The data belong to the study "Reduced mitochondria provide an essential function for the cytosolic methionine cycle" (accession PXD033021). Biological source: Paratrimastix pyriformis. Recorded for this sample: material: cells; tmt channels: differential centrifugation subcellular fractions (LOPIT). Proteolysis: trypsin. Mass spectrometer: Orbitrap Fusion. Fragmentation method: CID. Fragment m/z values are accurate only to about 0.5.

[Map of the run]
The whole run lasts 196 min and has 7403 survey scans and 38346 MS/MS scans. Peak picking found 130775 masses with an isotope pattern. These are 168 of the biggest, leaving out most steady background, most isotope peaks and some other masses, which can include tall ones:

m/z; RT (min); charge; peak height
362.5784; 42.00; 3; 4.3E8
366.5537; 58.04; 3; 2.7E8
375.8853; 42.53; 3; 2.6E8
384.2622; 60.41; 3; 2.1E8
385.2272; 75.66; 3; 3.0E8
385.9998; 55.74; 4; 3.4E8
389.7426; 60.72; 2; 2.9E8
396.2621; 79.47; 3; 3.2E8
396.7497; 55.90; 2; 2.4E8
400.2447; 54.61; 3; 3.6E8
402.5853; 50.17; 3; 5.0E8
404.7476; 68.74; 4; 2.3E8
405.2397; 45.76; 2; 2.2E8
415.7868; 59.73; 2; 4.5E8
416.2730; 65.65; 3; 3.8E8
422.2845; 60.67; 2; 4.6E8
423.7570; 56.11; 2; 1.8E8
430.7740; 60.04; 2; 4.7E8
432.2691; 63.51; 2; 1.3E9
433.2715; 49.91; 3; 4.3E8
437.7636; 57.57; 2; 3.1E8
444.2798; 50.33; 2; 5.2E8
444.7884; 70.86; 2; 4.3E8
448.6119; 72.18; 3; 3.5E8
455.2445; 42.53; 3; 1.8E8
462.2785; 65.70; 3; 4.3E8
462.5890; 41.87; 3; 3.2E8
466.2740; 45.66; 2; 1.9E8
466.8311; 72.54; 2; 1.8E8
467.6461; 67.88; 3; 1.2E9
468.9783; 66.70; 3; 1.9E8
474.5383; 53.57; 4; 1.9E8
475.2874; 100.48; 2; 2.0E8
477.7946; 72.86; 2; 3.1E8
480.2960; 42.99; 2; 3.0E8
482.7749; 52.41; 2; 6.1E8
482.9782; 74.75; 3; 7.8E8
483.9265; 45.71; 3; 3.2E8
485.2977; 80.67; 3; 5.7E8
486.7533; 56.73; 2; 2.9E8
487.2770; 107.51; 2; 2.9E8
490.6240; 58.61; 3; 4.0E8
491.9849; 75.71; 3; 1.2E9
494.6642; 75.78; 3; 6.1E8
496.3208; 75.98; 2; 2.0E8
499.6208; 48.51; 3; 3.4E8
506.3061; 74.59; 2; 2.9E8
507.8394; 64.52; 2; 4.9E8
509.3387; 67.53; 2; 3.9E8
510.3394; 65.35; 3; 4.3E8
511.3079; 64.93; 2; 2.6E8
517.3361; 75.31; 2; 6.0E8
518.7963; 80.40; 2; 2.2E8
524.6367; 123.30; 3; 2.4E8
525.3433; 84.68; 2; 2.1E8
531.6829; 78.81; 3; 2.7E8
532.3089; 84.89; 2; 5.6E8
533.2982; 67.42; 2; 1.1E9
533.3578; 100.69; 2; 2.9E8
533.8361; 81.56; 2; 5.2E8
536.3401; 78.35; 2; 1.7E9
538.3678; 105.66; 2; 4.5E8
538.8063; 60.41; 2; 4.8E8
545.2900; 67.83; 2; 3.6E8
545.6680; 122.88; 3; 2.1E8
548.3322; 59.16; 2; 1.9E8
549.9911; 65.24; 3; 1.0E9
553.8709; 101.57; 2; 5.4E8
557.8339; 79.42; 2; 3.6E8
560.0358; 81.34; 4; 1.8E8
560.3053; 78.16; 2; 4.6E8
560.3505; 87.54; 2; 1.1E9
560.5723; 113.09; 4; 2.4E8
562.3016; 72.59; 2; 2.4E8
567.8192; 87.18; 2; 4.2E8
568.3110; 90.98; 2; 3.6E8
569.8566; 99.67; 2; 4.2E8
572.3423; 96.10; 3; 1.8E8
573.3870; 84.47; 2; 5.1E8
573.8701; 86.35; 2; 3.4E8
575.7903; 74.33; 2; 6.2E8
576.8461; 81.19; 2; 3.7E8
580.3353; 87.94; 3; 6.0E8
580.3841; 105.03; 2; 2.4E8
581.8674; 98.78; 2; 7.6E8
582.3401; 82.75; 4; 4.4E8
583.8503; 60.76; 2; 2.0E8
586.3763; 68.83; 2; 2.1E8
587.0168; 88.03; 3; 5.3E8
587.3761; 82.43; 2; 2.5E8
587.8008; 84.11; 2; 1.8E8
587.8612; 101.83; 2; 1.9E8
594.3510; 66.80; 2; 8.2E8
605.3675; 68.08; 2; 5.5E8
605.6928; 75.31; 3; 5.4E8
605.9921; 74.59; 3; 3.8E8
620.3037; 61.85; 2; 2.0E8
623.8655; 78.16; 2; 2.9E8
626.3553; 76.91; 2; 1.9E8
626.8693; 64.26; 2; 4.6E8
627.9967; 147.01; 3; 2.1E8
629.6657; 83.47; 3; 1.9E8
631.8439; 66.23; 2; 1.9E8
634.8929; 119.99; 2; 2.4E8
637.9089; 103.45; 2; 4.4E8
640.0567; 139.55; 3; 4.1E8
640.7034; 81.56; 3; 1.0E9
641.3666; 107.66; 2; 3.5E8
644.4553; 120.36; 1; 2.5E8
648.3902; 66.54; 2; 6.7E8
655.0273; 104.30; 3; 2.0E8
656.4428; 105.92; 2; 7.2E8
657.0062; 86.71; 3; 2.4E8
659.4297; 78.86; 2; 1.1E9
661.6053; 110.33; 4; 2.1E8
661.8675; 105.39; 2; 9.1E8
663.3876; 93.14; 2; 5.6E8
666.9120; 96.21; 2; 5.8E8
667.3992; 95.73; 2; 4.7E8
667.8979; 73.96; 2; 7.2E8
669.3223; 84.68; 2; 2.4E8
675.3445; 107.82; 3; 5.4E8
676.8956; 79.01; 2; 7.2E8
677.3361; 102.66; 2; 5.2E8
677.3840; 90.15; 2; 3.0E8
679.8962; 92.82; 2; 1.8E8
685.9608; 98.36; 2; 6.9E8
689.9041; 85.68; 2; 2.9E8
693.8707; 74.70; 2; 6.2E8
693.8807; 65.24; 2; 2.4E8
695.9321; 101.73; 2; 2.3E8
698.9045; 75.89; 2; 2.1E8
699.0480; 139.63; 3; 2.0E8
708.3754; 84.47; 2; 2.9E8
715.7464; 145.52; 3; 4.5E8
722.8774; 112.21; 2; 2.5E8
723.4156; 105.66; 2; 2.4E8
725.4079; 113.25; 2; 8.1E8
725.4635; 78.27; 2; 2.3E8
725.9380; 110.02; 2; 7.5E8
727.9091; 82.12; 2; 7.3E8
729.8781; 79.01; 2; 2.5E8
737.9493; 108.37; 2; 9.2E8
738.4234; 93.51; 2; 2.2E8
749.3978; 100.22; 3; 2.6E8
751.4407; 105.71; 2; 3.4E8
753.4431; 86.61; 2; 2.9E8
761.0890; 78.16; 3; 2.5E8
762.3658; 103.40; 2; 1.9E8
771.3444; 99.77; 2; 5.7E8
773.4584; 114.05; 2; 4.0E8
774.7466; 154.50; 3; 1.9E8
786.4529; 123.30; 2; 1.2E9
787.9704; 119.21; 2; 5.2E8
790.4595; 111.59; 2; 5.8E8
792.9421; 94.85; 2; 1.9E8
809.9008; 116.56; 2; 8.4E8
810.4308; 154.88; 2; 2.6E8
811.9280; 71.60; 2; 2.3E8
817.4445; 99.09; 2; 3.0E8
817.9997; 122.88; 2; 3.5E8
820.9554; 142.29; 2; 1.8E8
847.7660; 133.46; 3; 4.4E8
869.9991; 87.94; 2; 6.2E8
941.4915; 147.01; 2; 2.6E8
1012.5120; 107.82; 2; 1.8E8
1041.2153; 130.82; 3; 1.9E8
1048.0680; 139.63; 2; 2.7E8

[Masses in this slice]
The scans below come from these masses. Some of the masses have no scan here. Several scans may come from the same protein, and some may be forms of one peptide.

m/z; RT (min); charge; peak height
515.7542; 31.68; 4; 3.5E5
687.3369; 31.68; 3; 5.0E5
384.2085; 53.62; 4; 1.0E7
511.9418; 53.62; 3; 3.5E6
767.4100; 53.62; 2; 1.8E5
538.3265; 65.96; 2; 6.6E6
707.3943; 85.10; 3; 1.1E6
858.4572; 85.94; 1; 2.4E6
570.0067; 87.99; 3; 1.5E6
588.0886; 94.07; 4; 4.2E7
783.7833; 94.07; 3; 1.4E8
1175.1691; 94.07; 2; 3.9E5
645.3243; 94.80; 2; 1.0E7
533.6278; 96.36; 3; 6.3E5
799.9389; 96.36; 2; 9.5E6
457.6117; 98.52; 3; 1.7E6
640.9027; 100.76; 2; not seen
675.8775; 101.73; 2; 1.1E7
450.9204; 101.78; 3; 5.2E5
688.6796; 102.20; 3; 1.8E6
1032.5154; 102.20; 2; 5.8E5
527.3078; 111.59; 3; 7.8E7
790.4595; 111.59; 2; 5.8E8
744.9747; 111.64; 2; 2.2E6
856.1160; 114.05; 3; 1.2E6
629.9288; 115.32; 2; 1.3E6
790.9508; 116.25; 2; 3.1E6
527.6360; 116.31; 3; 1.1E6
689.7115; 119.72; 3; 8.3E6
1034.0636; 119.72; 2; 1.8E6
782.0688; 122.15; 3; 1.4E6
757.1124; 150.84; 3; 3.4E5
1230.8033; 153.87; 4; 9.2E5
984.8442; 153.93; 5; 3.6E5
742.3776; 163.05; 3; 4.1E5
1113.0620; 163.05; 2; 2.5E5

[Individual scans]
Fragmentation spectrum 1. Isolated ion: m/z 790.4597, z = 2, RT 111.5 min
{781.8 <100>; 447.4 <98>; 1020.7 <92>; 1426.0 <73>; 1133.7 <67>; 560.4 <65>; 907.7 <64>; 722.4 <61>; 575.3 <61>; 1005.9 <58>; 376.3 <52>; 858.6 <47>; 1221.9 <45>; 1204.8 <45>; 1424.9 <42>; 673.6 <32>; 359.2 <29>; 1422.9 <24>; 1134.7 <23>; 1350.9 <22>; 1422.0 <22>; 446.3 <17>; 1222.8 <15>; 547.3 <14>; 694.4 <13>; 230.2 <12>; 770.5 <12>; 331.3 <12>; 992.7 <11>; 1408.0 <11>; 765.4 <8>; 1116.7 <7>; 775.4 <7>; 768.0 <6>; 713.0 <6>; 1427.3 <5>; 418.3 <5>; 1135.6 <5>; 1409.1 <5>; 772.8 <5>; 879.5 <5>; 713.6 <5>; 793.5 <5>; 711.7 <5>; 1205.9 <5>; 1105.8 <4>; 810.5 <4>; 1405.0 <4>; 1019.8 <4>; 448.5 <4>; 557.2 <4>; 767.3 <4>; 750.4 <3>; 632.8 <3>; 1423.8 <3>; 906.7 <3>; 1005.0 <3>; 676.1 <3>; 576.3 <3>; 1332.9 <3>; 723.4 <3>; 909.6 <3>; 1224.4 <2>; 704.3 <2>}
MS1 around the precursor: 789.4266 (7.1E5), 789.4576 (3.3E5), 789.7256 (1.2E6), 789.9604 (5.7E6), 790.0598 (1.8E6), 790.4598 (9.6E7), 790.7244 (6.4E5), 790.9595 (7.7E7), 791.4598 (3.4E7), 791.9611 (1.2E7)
Proposed sequence: (tmt)-ESEFANLIAK(tmt) (prob. 0.99)
Ions assigned:
331.3 a1
359.2 b1
376.3 y1
418.3 a2
446.3 b2
447.4 y2
448.5 y2 isotope
547.3 a3
557.2 b3-H2O
560.4 y3
575.3 b3
576.3 b3 isotope
673.6 y4
694.4 a4
704.3 b4-H2O
722.4 b4
723.4 b4 isotope
765.4 a5
770.5 y5-NH3
775.4 b5-H2O
781.8 prec-H2O++
793.5 b5
858.6 y6
879.5 a6
907.7 b6
1005.9 y7
1020.7 b7
1133.7 b8
1204.8 b9
1205.9 b9 isotope
1221.9 y9
1222.8 y9 isotope

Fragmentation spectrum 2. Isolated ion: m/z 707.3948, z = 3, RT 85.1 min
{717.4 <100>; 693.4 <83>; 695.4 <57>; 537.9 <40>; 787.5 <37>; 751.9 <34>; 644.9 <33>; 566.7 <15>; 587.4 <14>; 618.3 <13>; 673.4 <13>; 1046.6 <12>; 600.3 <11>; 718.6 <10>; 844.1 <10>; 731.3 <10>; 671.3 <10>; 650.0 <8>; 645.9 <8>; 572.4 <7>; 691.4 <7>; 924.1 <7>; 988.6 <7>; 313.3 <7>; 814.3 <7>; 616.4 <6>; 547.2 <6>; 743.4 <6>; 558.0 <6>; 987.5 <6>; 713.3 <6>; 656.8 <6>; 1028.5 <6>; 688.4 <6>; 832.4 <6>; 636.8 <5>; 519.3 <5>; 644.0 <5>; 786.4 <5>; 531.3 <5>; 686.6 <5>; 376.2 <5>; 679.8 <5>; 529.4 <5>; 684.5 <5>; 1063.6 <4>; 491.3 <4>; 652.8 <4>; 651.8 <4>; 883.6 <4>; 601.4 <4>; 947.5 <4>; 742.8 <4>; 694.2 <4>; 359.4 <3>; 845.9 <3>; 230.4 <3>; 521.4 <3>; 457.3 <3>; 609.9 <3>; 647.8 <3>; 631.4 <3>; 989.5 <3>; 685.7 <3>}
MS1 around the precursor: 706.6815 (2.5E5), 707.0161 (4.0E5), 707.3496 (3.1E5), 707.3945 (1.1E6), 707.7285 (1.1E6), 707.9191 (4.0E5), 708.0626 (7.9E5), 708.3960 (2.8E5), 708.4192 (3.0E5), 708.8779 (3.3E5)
Proposed sequence: TATC(cam)LALTDVK(tmt)PEDK(tmt) (prob. 0.99)
Ions assigned:
376.2 y1
491.3 y2
537.9 y5++
547.2 b5
587.4 y6++
600.3 b6-H2O
601.4 b6-H2O isotope
618.3 b6
644.9 y7++
650.0 y13+++
693.4 b11-H2O++
695.4 y8++
717.4 y4
731.3 b7
751.9 y9++
787.5 y10++
832.4 b8
844.1 y11++
924.1 y12++
947.5 b9
1046.6 b10

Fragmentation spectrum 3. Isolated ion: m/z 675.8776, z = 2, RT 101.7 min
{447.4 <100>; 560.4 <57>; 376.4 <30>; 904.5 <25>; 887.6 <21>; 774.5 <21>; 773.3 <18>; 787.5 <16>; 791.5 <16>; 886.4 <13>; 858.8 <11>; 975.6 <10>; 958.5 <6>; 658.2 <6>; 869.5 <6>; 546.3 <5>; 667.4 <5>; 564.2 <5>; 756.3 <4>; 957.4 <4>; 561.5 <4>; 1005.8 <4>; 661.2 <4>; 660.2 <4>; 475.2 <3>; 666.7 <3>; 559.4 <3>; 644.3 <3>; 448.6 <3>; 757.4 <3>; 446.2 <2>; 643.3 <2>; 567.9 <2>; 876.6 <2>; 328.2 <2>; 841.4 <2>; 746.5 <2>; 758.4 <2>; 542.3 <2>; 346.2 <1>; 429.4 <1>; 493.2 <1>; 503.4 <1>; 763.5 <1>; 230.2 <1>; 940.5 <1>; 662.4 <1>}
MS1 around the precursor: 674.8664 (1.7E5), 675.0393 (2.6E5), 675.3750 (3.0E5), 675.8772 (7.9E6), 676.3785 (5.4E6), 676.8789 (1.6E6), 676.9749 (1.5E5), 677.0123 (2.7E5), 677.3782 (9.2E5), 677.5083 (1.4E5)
Against scan 1, the neutral mass is about 229.16 Da lighter. The peaks in common include scan 1's y1, y2, y3, y6 and y7. Moved by the same mass: that scan's b3 to 346.2, b5 to 564.2, b7 to 791.5, b8 to 904.5, b9 to 975.6.
Proposed sequence: ESEFANLIAK(tmt) (prob. 0.99)
Ions assigned:
328.2 b3-H2O
346.2 b3
376.4 y1
447.4 y2
448.6 y2 isotope
475.2 b4-H2O
546.3 b5-H2O
560.4 y3
561.5 y3 isotope
564.2 b5
773.3 b7-H2O
774.5 b7-NH3
787.5 y5
791.5 b7
858.8 y6
886.4 b8-H2O
887.6 b8-NH3
904.5 b8
957.4 b9-H2O
958.5 b9-NH3
975.6 b9
1005.8 y7

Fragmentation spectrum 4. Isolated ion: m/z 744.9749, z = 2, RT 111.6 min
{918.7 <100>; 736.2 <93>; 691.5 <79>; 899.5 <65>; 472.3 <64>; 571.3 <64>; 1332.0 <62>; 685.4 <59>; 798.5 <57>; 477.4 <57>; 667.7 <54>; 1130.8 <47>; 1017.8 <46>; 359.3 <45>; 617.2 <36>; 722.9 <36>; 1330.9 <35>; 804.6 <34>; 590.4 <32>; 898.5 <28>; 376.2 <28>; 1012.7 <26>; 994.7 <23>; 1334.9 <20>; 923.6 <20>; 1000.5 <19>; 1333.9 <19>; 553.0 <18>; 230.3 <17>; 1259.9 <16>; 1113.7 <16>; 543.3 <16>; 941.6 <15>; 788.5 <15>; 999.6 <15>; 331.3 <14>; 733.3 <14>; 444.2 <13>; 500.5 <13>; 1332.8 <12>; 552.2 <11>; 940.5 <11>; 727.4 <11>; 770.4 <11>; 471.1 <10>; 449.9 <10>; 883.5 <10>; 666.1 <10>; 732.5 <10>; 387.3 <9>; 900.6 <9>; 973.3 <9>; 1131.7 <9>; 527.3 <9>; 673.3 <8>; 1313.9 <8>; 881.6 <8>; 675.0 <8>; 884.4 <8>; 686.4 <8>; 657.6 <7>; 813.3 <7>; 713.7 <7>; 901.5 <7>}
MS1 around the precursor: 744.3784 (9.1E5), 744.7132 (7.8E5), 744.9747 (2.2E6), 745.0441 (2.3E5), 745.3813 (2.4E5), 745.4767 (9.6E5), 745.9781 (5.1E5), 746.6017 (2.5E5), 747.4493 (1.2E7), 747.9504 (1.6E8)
Proposed sequence: (tmt)-ELVNLTITK(tmt) (prob. 0.99)
Ions assigned:
331.3 a1
359.3 b1
376.2 y1
444.2 a2
472.3 b2
477.4 y2
543.3 a3
571.3 b3
590.4 y3
657.6 a4
685.4 b4
686.4 b4 isotope
691.5 y4
736.2 prec-H2O++
798.5 b5
804.6 y5
881.6 b6-H2O
899.5 b6
900.6 b6 isotope
918.7 y6
994.7 b7-H2O
1012.7 b7
1017.8 y7
1113.7 b8
1130.8 y8
1131.7 y8 isotope

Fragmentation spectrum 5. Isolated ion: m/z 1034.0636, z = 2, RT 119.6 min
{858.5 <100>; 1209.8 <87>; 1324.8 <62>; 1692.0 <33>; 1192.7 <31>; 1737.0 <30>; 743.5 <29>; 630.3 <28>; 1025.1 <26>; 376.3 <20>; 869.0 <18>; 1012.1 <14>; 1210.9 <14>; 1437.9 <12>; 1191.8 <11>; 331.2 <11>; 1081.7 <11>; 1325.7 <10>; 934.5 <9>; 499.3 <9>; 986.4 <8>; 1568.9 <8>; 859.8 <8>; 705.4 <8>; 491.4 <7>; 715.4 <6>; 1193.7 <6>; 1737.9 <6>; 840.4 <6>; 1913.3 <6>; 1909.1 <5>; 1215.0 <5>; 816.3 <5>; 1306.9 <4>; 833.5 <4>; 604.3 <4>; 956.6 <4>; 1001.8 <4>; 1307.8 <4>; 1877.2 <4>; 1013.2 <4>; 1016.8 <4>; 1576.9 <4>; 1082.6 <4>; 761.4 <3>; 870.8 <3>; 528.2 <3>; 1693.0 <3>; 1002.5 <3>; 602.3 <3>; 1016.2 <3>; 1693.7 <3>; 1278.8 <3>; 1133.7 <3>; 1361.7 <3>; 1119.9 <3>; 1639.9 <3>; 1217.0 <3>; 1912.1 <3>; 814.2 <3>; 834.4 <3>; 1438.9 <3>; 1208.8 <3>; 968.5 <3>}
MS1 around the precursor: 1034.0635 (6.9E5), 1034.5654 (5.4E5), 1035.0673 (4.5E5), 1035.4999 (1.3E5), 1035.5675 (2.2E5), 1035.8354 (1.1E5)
Proposed sequence: (tmt)-TPAMIN(deam)QFTQTLDK(tmt) (prob. 0.95)
Ions assigned:
331.2 b1
376.3 y1
491.4 y2
499.3 b3
604.3 y3
630.3 b4
705.4 y4
743.5 b5
833.5 y5
834.4 y5 isotope
840.4 b6-H2O
858.5 b6
869.0 y13++
934.5 y6
968.5 b7-H2O
986.4 b7
1025.1 prec-H2O++
1081.7 y7
1082.6 y7 isotope
1133.7 b8
1191.8 y8-H2O
1192.7 y8-NH3
1193.7 y8-NH3 isotope
1209.8 y8
1210.9 y8 isotope
1306.9 y9-H2O
1324.8 y9
1325.7 y9 isotope
1437.9 y10
1438.9 y10 isotope
1568.9 y11
1576.9 b12
1639.9 y12
1692.0 b13
1693.0 b13 isotope
1737.0 y13
1737.9 y13 isotope

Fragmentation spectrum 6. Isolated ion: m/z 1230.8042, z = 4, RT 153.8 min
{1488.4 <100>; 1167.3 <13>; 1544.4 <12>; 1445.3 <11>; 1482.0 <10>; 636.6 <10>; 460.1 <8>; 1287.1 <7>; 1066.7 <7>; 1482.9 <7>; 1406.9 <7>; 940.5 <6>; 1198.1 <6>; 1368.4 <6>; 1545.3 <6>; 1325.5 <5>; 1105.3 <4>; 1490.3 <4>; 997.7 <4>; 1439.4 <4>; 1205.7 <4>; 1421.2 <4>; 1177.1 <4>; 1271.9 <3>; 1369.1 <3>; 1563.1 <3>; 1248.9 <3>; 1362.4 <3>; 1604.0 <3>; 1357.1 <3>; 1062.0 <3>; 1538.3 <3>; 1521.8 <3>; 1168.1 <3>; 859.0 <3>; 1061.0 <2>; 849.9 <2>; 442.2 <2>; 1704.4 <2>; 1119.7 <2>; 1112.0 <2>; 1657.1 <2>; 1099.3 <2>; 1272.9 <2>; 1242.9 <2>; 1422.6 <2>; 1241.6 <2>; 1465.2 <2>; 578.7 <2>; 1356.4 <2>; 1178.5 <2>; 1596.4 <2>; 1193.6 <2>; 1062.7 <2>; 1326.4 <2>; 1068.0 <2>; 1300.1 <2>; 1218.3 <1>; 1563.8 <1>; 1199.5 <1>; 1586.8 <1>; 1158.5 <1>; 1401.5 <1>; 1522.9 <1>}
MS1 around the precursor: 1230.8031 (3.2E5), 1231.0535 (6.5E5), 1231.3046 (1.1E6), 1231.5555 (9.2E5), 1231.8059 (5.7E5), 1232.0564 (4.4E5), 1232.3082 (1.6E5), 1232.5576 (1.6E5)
Proposed sequence: (tmt)-K(tmt)TELILDPFSLYNEDDEDDEK(tmt)DGEDEDDEDDEPAGTD (prob. 0.99)
Ions assigned:
442.2 y5-H2O
460.1 y5
636.6 b7++
1167.3 b24+++
1271.9 b7
1272.9 b7 isotope
1482.0 b32-H2O+++ or b32-NH3+++
1521.8 y25++
1657.1 b22++

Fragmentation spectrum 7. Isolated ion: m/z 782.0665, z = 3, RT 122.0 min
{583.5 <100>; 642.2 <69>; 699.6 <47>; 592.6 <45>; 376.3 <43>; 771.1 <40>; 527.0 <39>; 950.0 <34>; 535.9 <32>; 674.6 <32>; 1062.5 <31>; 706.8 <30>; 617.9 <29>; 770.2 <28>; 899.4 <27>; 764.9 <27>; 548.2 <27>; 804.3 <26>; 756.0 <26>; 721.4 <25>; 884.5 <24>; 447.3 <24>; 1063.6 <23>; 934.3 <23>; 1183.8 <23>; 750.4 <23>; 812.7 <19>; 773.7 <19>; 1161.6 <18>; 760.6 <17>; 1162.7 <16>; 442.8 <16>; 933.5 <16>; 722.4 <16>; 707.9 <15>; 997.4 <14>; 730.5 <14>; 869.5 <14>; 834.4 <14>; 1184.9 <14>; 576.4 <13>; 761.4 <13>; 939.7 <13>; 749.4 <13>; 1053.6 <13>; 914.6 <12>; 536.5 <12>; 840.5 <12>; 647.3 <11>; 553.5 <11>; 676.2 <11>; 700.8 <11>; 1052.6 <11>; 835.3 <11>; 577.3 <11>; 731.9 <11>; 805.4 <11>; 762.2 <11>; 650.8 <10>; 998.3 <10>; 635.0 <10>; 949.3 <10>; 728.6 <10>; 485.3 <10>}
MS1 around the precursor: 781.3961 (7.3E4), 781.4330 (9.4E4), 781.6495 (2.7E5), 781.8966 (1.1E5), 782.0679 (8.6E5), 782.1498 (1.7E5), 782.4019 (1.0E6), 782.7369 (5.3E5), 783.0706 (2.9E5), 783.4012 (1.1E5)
Proposed sequence: (tmt)-IQQQIETIVEEQQDEER (prob. 0.90)
Ions assigned:
548.2 y4
583.5 b8-H2O++
592.6 b8++
642.2 b9++
676.2 y5
706.8 b10++
771.1 b11++
804.3 y6
805.4 y6 isotope
840.5 b5
933.5 y7
1052.6 b7-H2O
1053.6 b7-NH3
1062.5 y8
1063.6 y8 isotope
1161.6 y9
1162.7 y9 isotope
1183.8 b8
1184.9 b8 isotope

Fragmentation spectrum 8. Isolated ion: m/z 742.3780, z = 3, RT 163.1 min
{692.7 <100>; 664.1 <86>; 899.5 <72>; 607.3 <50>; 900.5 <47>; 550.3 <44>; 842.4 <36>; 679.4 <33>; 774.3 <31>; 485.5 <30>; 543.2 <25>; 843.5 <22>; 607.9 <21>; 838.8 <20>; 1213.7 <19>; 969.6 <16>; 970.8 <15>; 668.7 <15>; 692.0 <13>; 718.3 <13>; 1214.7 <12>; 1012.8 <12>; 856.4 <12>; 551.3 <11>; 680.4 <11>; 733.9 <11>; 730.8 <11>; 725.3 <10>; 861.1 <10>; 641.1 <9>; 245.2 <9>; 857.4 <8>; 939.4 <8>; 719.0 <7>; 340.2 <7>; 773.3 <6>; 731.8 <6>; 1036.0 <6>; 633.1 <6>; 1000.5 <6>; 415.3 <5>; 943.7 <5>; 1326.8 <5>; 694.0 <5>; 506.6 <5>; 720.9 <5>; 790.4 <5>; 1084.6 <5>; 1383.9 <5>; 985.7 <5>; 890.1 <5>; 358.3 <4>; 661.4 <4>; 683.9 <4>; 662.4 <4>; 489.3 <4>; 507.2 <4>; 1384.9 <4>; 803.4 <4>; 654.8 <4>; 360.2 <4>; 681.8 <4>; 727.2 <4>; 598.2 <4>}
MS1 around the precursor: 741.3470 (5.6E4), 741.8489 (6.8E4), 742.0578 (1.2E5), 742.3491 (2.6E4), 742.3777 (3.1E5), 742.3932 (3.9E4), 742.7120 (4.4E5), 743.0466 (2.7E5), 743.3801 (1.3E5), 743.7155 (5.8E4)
Proposed sequence: (tmt)-YGFQMLDELGYEPILAH (prob. 0.99)
Ions assigned:
340.2 y3
485.5 b6++
550.3 y5
551.3 y5 isotope
607.3 b8++
661.4 y6-H2O
664.1 b9++
679.4 y6
680.4 y6 isotope
692.7 b10++
725.3 b4
774.3 b11++
838.8 b12++
842.4 y7
843.5 y7 isotope
856.4 b5
857.4 b5 isotope
899.5 y8
900.5 y8 isotope
943.7 b14++
969.6 b6
1084.6 b7
1213.7 b8
1214.7 b8 isotope
1326.8 b9

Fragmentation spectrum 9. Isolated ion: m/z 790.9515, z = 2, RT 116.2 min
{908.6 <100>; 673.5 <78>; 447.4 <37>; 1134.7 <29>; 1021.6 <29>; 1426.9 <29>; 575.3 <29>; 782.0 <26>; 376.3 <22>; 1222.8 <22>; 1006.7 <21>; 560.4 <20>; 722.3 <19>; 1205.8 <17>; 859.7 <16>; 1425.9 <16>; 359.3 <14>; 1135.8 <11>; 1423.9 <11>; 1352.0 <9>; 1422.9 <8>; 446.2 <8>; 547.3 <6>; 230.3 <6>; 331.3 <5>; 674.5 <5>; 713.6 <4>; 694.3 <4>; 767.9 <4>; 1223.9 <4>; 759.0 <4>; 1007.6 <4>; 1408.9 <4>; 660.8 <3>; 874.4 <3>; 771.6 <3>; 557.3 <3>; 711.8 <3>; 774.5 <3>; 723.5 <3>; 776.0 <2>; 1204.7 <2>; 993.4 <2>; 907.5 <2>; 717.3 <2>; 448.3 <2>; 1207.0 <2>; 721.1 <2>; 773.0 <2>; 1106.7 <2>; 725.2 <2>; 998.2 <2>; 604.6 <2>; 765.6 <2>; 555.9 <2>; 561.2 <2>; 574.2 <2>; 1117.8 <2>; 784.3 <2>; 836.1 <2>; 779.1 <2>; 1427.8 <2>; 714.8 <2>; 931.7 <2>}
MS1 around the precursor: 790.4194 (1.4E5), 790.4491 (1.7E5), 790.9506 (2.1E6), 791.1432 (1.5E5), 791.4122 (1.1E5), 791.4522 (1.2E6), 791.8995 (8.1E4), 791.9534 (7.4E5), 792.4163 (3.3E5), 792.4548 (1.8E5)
Against scan 1, this peptide measures about 0.98 Da heavier. Recurring here: scan 1's b1, b2, b3, b4, y1, y2, y3 and y4.
Proposed sequence: (tmt)-ESEFAN(deam)LIAK(tmt) (prob. 0.98)
Ions assigned:
331.3 a1
359.3 b1
376.3 y1
446.2 b2
447.4 y2
448.3 y2 isotope
547.3 a3
557.3 b3-H2O
560.4 y3
561.2 y3 isotope
575.3 b3
673.5 y4
674.5 y4 isotope
722.3 b4
771.6 y5-NH3
782.0 prec-H2O++
859.7 y6
908.6 b6
1006.7 y7
1007.6 y7 isotope
1021.6 b7
1106.7 a8
1134.7 b8
1204.7 y9-H2O
1205.8 b9 or y9-NH3
1222.8 y9
1223.9 y9 isotope

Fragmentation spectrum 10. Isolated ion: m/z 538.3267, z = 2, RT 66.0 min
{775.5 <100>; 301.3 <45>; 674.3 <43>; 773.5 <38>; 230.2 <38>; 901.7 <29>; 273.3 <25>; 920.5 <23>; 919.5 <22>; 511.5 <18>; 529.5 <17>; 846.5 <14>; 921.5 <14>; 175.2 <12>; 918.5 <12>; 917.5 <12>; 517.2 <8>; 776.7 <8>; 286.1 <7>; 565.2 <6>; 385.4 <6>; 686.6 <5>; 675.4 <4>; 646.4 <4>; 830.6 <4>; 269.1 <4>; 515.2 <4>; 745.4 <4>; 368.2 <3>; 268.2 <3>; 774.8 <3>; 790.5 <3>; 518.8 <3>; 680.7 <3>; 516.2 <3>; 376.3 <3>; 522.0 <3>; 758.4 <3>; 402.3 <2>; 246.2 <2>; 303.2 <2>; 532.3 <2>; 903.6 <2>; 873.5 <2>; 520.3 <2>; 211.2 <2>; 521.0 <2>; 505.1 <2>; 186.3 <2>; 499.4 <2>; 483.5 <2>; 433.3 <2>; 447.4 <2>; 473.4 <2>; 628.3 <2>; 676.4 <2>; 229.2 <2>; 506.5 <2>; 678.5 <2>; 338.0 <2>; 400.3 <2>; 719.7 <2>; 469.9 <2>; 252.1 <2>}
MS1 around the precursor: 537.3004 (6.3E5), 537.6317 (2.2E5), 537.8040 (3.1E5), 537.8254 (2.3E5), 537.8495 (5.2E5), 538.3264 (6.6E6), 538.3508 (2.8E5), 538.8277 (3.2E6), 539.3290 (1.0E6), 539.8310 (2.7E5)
Proposed sequence: (tmt)-APLYVQR (prob. 0.95)
Ions assigned:
175.2 y1
273.3 a1
286.1 y2-NH3
301.3 b1
303.2 y2
385.4 y3-NH3
402.3 y3
483.5 a3
511.5 b3
529.5 prec-H2O++
565.2 y4
674.3 b4
675.4 b4 isotope
758.4 y6-NH3
773.5 b5
775.5 y6
901.7 b6

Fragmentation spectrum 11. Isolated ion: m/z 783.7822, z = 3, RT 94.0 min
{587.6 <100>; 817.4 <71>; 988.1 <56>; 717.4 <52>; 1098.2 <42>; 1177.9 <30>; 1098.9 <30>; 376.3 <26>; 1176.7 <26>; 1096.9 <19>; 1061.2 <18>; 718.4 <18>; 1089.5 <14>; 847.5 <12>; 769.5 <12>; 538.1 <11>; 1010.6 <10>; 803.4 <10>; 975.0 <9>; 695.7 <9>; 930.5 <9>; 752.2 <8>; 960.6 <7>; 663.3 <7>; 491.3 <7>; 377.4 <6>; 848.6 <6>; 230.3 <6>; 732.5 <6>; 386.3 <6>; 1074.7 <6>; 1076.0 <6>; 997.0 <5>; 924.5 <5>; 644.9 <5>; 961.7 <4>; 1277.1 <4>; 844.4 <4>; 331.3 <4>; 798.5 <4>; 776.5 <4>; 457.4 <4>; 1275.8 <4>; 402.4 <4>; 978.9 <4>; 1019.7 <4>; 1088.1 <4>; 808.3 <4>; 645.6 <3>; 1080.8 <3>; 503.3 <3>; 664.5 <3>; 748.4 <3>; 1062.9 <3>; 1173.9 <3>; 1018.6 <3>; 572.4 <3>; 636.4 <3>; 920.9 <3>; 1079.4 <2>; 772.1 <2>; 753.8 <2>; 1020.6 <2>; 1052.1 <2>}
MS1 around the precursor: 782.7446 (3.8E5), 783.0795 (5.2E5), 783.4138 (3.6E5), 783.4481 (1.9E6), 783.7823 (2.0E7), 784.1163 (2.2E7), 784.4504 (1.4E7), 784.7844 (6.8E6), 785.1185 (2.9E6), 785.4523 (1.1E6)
Relative to scan 2, the neutral mass is about 229.16 Da heavier. The peaks in common include scan 2's y1, y2, y4, y5++, y6++, y7++, y8++ and y9++. Shifted by that mass: that scan's b5 to 776.5, b6 to 847.5, b7 to 960.6, b9 to 1176.7, b10 to 1275.8.
Proposed sequence: (tmt)-TATC(cam)LALTDVK(tmt)PEDK(tmt) (prob. 0.99)
Ions assigned:
331.3 b1
376.3 y1
377.4 y1 isotope
402.4 b2
491.3 y2
503.3 b3
538.1 y5++
587.6 y6++
644.9 y7++
663.3 b4
664.5 b4 isotope
695.7 y8++
717.4 y4
718.4 y4 isotope
748.4 a5
752.2 y9++
776.5 b5
817.4 b11++
847.5 b6
848.6 b6 isotope
930.5 b13++
960.6 b7
961.7 b7 isotope
975.0 y13++
1074.7 y5
1173.9 y6
1176.7 b9
1275.8 b10

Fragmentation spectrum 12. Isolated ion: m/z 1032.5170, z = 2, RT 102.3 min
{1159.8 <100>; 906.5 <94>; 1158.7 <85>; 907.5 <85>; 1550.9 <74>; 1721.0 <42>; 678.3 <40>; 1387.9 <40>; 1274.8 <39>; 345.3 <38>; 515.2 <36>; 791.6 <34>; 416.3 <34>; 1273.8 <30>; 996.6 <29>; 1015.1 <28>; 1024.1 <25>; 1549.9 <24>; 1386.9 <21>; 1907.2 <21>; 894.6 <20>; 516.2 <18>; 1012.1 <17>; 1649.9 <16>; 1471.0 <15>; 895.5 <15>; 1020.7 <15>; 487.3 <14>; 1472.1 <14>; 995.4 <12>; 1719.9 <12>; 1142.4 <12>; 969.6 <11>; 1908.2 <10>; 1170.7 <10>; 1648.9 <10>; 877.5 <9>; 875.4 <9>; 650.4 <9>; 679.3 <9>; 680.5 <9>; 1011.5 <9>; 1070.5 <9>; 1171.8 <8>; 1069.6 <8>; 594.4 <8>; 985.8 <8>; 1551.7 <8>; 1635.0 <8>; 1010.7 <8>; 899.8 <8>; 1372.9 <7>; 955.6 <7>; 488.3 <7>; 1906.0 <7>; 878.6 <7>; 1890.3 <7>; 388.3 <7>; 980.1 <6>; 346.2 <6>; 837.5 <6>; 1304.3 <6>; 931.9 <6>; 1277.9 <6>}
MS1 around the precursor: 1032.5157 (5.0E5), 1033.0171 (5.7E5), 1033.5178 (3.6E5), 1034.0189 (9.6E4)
Proposed sequence: (tmt)-DAVYLDYTGSGVYQQR (prob. 0.99)
Ions assigned:
345.3 b1
388.3 a2
416.3 b2
487.3 a3
515.2 b3
594.4 y4
650.4 a4
678.3 b4
679.3 b4 isotope
791.6 b5
837.5 y7
877.5 y8-NH3
894.6 y8
906.5 b6
995.4 y9
1069.6 b7
1158.7 y10
1170.7 b8
1171.8 b8 isotope
1273.8 y11
1386.9 y12
1471.0 b12
1472.1 b12 isotope
1549.9 y13
1648.9 y14
1719.9 y15
1890.3 b15

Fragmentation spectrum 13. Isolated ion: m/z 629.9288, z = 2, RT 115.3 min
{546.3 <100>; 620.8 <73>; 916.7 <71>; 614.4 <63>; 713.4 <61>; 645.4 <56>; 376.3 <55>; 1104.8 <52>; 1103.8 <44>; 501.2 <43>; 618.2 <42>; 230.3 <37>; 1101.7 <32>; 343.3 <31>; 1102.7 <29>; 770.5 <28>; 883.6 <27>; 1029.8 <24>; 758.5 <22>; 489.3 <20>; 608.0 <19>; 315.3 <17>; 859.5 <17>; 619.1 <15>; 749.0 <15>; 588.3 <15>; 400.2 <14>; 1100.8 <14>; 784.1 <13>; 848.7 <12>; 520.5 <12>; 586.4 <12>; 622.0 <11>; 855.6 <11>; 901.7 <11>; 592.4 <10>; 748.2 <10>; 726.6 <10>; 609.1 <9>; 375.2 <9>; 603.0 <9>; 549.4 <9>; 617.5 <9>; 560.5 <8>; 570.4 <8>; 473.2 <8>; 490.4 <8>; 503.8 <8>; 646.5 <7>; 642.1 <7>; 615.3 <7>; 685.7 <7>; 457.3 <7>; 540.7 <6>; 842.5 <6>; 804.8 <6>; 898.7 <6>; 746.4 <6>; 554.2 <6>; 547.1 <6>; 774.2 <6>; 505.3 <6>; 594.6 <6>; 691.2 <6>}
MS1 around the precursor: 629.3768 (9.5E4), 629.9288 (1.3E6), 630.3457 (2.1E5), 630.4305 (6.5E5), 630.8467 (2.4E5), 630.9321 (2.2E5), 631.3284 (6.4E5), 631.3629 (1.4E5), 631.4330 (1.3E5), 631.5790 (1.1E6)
Proposed sequence: (tmt)-LGTLVGLK(tmt) (prob. 0.99)
Ions assigned:
315.3 a1
343.3 b1
376.3 y1
400.2 b2
473.2 a3
489.3 y2
490.4 y2 isotope
501.2 b3
546.3 y3
547.1 y3 isotope
586.4 a4
614.4 b4
615.3 b4 isotope
620.8 prec-H2O++
645.4 y4
646.5 y4 isotope
713.4 b5
758.5 y5
770.5 b6
842.5 y6-NH3
859.5 y6
883.6 b7
898.7 y7-H2O
916.7 y7

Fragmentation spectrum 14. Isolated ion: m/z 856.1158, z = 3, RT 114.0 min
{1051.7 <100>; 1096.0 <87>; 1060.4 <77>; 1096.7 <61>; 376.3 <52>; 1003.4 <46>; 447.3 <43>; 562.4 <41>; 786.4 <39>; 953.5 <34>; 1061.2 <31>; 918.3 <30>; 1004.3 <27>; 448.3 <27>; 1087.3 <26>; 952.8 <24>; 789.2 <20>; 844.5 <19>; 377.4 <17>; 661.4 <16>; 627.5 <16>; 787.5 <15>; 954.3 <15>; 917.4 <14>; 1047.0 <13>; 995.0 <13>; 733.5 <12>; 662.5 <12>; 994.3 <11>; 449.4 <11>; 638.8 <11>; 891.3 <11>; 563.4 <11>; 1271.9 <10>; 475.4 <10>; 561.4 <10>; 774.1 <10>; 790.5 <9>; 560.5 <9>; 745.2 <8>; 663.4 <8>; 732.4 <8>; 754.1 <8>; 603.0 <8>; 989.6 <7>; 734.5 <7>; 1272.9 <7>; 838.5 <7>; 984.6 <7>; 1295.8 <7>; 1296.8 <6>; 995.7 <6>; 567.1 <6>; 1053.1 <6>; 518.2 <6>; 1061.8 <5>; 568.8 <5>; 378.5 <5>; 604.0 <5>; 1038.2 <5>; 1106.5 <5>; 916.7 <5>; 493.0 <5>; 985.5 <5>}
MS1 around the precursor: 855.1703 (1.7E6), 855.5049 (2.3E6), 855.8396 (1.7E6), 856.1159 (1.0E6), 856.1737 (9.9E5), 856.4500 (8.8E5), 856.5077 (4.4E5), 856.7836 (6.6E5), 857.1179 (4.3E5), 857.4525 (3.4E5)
Proposed sequence: (tmt)-IDLSQPTSTVQM(ox)DDDISVK(tmt) (prob. 0.90)
Ions assigned:
376.3 y1
377.4 y1 isotope
475.4 y2
562.4 y3
563.4 y3 isotope
627.5 b10-H2O++
774.1 b12++
786.4 b5
787.5 b5 isotope
891.3 y14++
984.6 b7
985.5 b7 isotope
989.6 y16-H2O++
994.3 b16-H2O++
1003.4 b16++
1087.3 b18-H2O++
1096.0 b18++
1271.9 b10
1272.9 b10 isotope
1295.8 y9
1296.8 y9 isotope

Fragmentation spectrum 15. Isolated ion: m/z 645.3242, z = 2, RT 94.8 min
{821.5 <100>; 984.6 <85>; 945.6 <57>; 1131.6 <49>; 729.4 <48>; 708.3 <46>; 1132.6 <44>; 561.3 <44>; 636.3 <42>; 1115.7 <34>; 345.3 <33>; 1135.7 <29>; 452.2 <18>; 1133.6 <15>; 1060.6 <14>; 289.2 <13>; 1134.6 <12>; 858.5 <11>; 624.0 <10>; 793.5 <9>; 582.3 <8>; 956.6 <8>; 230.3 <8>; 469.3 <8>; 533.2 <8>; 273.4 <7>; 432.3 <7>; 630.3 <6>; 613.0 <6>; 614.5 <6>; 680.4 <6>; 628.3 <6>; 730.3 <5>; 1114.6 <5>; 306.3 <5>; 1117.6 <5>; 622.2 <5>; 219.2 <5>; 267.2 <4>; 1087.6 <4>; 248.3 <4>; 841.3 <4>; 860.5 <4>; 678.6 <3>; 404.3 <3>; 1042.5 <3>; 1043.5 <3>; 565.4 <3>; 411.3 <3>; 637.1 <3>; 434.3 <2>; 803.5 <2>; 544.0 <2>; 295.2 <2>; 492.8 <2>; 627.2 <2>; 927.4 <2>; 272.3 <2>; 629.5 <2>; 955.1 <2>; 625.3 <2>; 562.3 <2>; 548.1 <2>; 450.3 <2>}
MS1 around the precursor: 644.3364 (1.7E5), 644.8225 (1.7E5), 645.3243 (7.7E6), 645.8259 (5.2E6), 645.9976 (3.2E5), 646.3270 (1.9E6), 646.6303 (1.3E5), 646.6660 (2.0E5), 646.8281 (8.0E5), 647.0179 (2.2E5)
Proposed sequence: (tmt)-DSEFLYMR (prob. 0.99)
Ions assigned:
289.2 y2-NH3
306.3 y2
345.3 b1
404.3 a2
432.3 b2
452.2 y3-NH3
469.3 y3
533.2 a3
561.3 b3
562.3 b3 isotope
565.4 y4-NH3
582.3 y4
636.3 prec-H2O++
680.4 a4
708.3 b4
729.4 y5
730.3 y5 isotope
793.5 a5
803.5 b5-H2O
821.5 b5
858.5 y6
945.6 y7
956.6 a6
984.6 b6
1087.6 a7
1115.7 b7

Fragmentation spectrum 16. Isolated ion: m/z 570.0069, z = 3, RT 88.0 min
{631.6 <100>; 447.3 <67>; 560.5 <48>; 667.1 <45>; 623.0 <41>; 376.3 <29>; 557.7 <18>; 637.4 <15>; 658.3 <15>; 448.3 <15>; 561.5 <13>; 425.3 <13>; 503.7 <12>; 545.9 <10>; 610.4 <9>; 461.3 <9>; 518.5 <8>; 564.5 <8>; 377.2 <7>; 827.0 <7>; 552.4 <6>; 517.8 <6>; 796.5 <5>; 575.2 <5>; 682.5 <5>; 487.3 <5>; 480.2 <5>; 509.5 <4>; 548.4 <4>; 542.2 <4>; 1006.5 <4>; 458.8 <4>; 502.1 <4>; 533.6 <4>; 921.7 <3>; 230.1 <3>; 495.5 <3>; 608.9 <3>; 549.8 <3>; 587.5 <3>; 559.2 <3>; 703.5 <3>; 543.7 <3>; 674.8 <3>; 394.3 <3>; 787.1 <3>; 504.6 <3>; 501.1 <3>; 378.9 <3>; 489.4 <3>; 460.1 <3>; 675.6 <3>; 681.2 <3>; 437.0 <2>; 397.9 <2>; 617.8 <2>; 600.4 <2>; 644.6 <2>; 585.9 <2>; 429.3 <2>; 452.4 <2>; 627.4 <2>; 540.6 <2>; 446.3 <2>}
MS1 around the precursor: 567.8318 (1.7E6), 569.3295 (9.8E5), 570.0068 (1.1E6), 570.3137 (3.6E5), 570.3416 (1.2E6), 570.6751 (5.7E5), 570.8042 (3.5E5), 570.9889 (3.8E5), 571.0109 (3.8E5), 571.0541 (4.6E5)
Compared with scan 1, the neutral mass is about 128.09 Da heavier. The peaks in common include that scan's y1, y2 and y3. Moved by the same mass: that scan's b1 to 487.3 (b2 here), b3 to 703.5 (b4 here).
Proposed sequence: K(tmt)ESEFANLIAK(tmt) (prob. 0.85) or (tmt)-KESEFANLIAK(tmt) (prob. 0.05)
These differ only in where the modification sits.
Ions assigned, assuming the first:
376.3 y1
377.2 y1 isotope
394.3 y5++
447.3 y2
448.3 y2 isotope
461.3 b6++
487.3 b2
503.7 y7++
518.5 b7++
560.5 y3
561.5 y3 isotope
631.6 b9++
658.3 b10-NH3++ or b10-H2O++
667.1 b10++
703.5 b4

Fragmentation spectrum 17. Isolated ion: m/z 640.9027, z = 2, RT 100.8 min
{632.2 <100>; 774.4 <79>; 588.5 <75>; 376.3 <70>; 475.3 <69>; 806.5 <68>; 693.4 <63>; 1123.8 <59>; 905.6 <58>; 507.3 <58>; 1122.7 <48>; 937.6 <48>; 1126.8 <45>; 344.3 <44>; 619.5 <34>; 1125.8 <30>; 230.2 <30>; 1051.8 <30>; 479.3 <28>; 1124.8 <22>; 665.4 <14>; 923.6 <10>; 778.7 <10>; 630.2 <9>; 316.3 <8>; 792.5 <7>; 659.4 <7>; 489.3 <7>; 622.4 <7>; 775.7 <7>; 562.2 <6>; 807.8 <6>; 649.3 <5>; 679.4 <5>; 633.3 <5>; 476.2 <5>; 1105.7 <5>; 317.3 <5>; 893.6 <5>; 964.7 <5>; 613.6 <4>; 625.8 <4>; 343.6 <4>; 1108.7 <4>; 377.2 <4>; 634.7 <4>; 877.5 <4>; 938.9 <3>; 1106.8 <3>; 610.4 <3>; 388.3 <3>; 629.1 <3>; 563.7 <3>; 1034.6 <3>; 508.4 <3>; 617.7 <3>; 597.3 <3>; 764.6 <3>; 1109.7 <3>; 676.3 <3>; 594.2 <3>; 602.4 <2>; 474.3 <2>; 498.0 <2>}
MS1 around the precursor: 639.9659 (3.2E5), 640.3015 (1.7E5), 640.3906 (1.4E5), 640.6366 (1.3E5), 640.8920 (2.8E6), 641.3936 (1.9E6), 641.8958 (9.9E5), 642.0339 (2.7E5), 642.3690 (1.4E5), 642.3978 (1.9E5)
Proposed sequence: (tmt)-SASFGLLK(tmt) (prob. 0.99)
Ions assigned:
376.3 y1
377.2 y1 isotope
388.3 b2
475.3 b3
476.2 b3 isotope
489.3 y2
602.4 y3
622.4 b4
632.2 prec-H2O++
659.4 y4
679.4 b5
774.4 b6-H2O
792.5 b6
806.5 y5
877.5 a7
893.6 y6
905.6 b7
964.7 y7

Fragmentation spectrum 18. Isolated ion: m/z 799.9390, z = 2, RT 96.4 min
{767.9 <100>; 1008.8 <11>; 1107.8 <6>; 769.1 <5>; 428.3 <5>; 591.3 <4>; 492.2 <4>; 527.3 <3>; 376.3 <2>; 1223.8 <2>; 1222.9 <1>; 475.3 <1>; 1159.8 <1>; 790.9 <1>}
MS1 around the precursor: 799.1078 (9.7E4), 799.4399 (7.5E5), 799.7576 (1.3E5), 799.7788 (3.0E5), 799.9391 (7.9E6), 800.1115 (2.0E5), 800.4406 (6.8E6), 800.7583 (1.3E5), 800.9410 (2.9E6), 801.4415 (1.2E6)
Proposed sequence: (tmt)-M(ox)DVPYC(cam)IVK(tmt) (prob. 0.99)
Ions assigned:
376.3 y1
492.2 b2
591.3 b3
1008.8 y6
1107.8 y7
1223.8 b8

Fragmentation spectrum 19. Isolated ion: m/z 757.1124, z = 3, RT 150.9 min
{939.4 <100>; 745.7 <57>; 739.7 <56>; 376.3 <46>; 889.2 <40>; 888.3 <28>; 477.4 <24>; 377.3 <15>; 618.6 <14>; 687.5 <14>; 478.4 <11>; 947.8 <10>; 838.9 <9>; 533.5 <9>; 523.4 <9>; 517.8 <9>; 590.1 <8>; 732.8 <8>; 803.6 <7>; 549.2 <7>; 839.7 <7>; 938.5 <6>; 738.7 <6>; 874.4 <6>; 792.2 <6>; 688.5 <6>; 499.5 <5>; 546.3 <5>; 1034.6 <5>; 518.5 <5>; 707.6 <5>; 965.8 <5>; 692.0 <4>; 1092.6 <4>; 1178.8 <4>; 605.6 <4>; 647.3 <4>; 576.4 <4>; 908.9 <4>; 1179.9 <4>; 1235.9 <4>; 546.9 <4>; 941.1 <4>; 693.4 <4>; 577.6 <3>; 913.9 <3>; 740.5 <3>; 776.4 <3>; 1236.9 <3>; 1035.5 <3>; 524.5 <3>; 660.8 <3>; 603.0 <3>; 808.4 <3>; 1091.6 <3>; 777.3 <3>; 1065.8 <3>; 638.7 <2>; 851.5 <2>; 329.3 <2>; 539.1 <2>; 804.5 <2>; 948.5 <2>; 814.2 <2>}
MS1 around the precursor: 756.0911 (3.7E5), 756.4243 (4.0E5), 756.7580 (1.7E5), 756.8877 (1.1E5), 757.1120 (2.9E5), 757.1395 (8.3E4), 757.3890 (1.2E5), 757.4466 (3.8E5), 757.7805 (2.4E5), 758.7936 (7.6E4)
Proposed sequence: (tmt)-ALSSVPPLALGPEGDLFK(tmt) (prob. 0.90)
Ions assigned:
376.3 y1
377.3 y1 isotope
517.8 y7++
523.4 y2
533.5 b9++
590.1 b10++
603.0 y9++
618.6 b11++
687.5 b5
688.5 b5 isotope
792.2 y13++
947.8 b17++
1034.6 y7
1035.5 y7 isotope
1065.8 b9
1091.6 y8
1178.8 b10
1179.9 b10 isotope
1235.9 b11
1236.9 b11 isotope

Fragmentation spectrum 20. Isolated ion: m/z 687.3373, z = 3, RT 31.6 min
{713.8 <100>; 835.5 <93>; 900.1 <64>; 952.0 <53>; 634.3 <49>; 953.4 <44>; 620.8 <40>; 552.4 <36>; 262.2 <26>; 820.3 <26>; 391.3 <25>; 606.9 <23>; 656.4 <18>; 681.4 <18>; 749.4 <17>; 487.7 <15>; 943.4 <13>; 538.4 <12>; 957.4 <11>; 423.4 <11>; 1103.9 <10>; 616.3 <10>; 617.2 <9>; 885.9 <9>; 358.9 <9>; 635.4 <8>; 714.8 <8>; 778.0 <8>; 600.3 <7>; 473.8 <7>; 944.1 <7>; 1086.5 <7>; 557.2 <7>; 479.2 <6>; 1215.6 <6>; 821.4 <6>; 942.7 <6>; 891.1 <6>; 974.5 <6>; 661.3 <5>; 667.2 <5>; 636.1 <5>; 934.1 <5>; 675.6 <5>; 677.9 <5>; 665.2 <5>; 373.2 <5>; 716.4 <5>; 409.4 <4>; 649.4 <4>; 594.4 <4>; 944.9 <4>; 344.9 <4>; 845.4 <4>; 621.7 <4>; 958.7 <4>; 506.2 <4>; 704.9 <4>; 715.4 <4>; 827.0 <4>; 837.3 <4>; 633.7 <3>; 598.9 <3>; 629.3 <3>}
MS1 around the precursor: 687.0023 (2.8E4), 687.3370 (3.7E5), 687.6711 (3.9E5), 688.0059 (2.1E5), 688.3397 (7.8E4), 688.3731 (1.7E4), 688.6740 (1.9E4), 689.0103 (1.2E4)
Proposed sequence: (tmt)-K(tmt)EEEEHADQDESR (prob. 0.99)
Ions assigned:
262.2 y2
358.9 b2++
373.2 y3-H2O
391.3 y3
423.4 b3++
479.2 y8++
487.7 b4++
506.2 y4
552.4 b5++
616.3 y5-H2O
620.8 b6++
634.3 y5
635.4 y5 isotope
656.4 b7++
681.4 prec-H2O+++
713.8 b8++
716.4 b2
749.4 y6
778.0 b9++
820.3 y7
821.4 y7 isotope
835.5 b10++
845.4 b3
900.1 b11++
943.4 b12++
957.4 y8
974.5 b4
1086.5 y9
1103.9 b5
1215.6 y10

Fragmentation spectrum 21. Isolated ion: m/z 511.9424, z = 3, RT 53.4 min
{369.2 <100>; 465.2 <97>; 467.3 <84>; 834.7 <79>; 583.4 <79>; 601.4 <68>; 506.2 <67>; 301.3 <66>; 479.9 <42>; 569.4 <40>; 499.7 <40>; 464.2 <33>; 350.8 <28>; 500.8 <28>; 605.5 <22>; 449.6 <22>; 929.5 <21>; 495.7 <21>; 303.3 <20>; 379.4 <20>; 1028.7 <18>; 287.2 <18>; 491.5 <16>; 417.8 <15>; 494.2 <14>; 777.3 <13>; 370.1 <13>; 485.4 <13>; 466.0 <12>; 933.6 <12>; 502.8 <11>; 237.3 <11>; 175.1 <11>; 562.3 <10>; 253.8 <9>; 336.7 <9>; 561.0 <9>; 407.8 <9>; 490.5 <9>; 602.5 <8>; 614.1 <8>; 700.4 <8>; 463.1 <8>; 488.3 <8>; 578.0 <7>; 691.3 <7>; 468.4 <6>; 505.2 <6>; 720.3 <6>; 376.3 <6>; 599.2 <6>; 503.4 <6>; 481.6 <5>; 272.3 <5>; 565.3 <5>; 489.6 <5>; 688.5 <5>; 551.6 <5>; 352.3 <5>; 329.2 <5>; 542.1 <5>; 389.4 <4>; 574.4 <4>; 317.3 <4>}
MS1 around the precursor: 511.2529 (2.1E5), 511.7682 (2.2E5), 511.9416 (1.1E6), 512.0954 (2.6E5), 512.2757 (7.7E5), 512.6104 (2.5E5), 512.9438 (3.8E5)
Proposed sequence: (tmt)-SFHVGGDVHPPR (prob. 0.99)
Ions assigned:
175.1 y1
272.3 y2
301.3 b3++
303.3 y5++
317.3 b1
350.8 b4++
369.2 y3
370.1 y3 isotope
379.4 b5++
407.8 b6++
417.8 y8++
464.2 b2
465.2 b7++
467.3 y9++
488.3 y4-H2O
574.4 b9-H2O++
583.4 b9++
601.4 b3
602.5 b3 isotope
605.5 y5
700.4 b4
720.3 y6
777.3 y7
834.7 y8
929.5 b7
933.6 y9
1028.7 b8

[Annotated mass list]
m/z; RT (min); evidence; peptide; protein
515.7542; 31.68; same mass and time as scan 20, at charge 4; (tmt)-K(tmt)EEEEHADQDESR; Template-activating factor I (A0ABQ8U934)
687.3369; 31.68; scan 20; (tmt)-K(tmt)EEEEHADQDESR; Template-activating factor I (A0ABQ8U934)
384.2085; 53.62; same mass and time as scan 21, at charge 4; (tmt)-SFHVGGDVHPPR; 60S ribosomal protein L7a (Q3SAE0)
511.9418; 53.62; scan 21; (tmt)-SFHVGGDVHPPR; 60S ribosomal protein L7a (Q3SAE0)
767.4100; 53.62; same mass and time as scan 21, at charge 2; (tmt)-SFHVGGDVHPPR; 60S ribosomal protein L7a (Q3SAE0)
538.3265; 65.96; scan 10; (tmt)-APLYVQR; Template-activating factor I (A0ABQ8U934)
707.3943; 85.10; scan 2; TATC(cam)LALTDVK(tmt)PEDK(tmt); 60S ribosomal protein L7a (Q3SAE0)
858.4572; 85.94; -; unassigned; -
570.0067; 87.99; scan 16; K(tmt)ESEFANLIAK(tmt) (site uncertain); 60S ribosomal protein L7a (Q3SAE0)
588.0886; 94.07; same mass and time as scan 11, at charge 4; (tmt)-TATC(cam)LALTDVK(tmt)PEDK(tmt); 60S ribosomal protein L7a (Q3SAE0)
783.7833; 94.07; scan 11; (tmt)-TATC(cam)LALTDVK(tmt)PEDK(tmt); 60S ribosomal protein L7a (Q3SAE0)
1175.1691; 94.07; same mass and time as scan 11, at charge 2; (tmt)-TATC(cam)LALTDVK(tmt)PEDK(tmt); 60S ribosomal protein L7a (Q3SAE0)
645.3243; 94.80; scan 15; (tmt)-DSEFLYMR; Molybdenum cofactor sulfurase (A0ABQ8USH1)
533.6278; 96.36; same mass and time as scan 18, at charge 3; (tmt)-M(ox)DVPYC(cam)IVK(tmt); 60S ribosomal protein L7a (Q3SAE0)
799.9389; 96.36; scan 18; (tmt)-M(ox)DVPYC(cam)IVK(tmt); 60S ribosomal protein L7a (Q3SAE0)
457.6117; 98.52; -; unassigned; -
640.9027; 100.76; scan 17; (tmt)-SASFGLLK(tmt); EF-hand domain-containing protein (A0ABQ8UCX7)
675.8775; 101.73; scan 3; ESEFANLIAK(tmt); 60S ribosomal protein L7a (Q3SAE0)
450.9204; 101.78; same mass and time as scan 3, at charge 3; ESEFANLIAK(tmt); 60S ribosomal protein L7a (Q3SAE0)
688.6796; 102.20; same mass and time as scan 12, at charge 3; (tmt)-DAVYLDYTGSGVYQQR; Molybdenum cofactor sulfurase (A0ABQ8USH1)
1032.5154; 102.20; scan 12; (tmt)-DAVYLDYTGSGVYQQR; Molybdenum cofactor sulfurase (A0ABQ8USH1)
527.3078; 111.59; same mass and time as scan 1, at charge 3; (tmt)-ESEFANLIAK(tmt); 60S ribosomal protein L7a (Q3SAE0)
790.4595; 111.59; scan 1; (tmt)-ESEFANLIAK(tmt); 60S ribosomal protein L7a (Q3SAE0)
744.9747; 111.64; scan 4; (tmt)-ELVNLTITK(tmt); EF-hand domain-containing protein (A0ABQ8UCX7)
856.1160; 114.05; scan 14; (tmt)-IDLSQPTSTVQM(ox)DDDISVK(tmt); EF-hand domain-containing protein (A0ABQ8UCX7)
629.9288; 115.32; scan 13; (tmt)-LGTLVGLK(tmt); 60S ribosomal protein L7a (Q3SAE0)
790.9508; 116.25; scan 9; (tmt)-ESEFAN(deam)LIAK(tmt); 60S ribosomal protein L7a (Q3SAE0)
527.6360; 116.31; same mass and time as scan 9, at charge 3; (tmt)-ESEFAN(deam)LIAK(tmt); 60S ribosomal protein L7a (Q3SAE0)
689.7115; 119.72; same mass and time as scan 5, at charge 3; (tmt)-TPAMIN(deam)QFTQTLDK(tmt); 60S ribosomal protein L7a (Q3SAE0)
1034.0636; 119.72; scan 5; (tmt)-TPAMIN(deam)QFTQTLDK(tmt); 60S ribosomal protein L7a (Q3SAE0)
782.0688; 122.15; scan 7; (tmt)-IQQQIETIVEEQQDEER; Template-activating factor I (A0ABQ8U934)
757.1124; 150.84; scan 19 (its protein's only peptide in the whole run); (tmt)-ALSSVPPLALGPEGDLFK(tmt); Uncharacterized protein (A0ABQ8UVD5) (rests on one peptide)
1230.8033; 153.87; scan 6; (tmt)-K(tmt)TELILDPFSLYNEDDEDDEK(tmt)DGEDEDDEDDEPAGTD; Template-activating factor I (A0ABQ8U934)
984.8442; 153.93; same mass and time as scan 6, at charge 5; (tmt)-K(tmt)TELILDPFSLYNEDDEDDEK(tmt)DGEDEDDEDDEPAGTD; Template-activating factor I (A0ABQ8U934)
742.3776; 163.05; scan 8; (tmt)-YGFQMLDELGYEPILAH; Molybdenum cofactor sulfurase (A0ABQ8USH1)
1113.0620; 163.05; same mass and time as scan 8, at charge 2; (tmt)-YGFQMLDELGYEPILAH; Molybdenum cofactor sulfurase (A0ABQ8USH1)

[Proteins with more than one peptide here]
- Scans 1, 2, 3, 5, 9, 11, 13, 16, 18 and 21: 7 peptides of 60S ribosomal protein L7a (PAPYR_7921, Q3SAE0). These scans cover residues 24-34, 38-49, 76-89, 177-185 and 190-212 of its 267 residues.
- Scans 4, 14 and 17: 3 peptides of EF-hand domain-containing protein (PAPYR_7501, A0ABQ8UCX7). These scans cover residues 4-11, 54-62 and 139-157 of its 180 residues.
- Scans 6, 7, 10 and 20: 4 peptides of Template-activating factor I (PAPYR_10315, A0ABQ8U934). These scans cover residues 8-20, 31-47, 58-64 and 219-255 of its 255 residues.
- Scans 8, 12 and 15: 3 peptides of Molybdenum cofactor sulfurase (PAPYR_1951, A0ABQ8USH1). These scans cover residues 95-110, 183-190 and 427-443 of its 598 residues.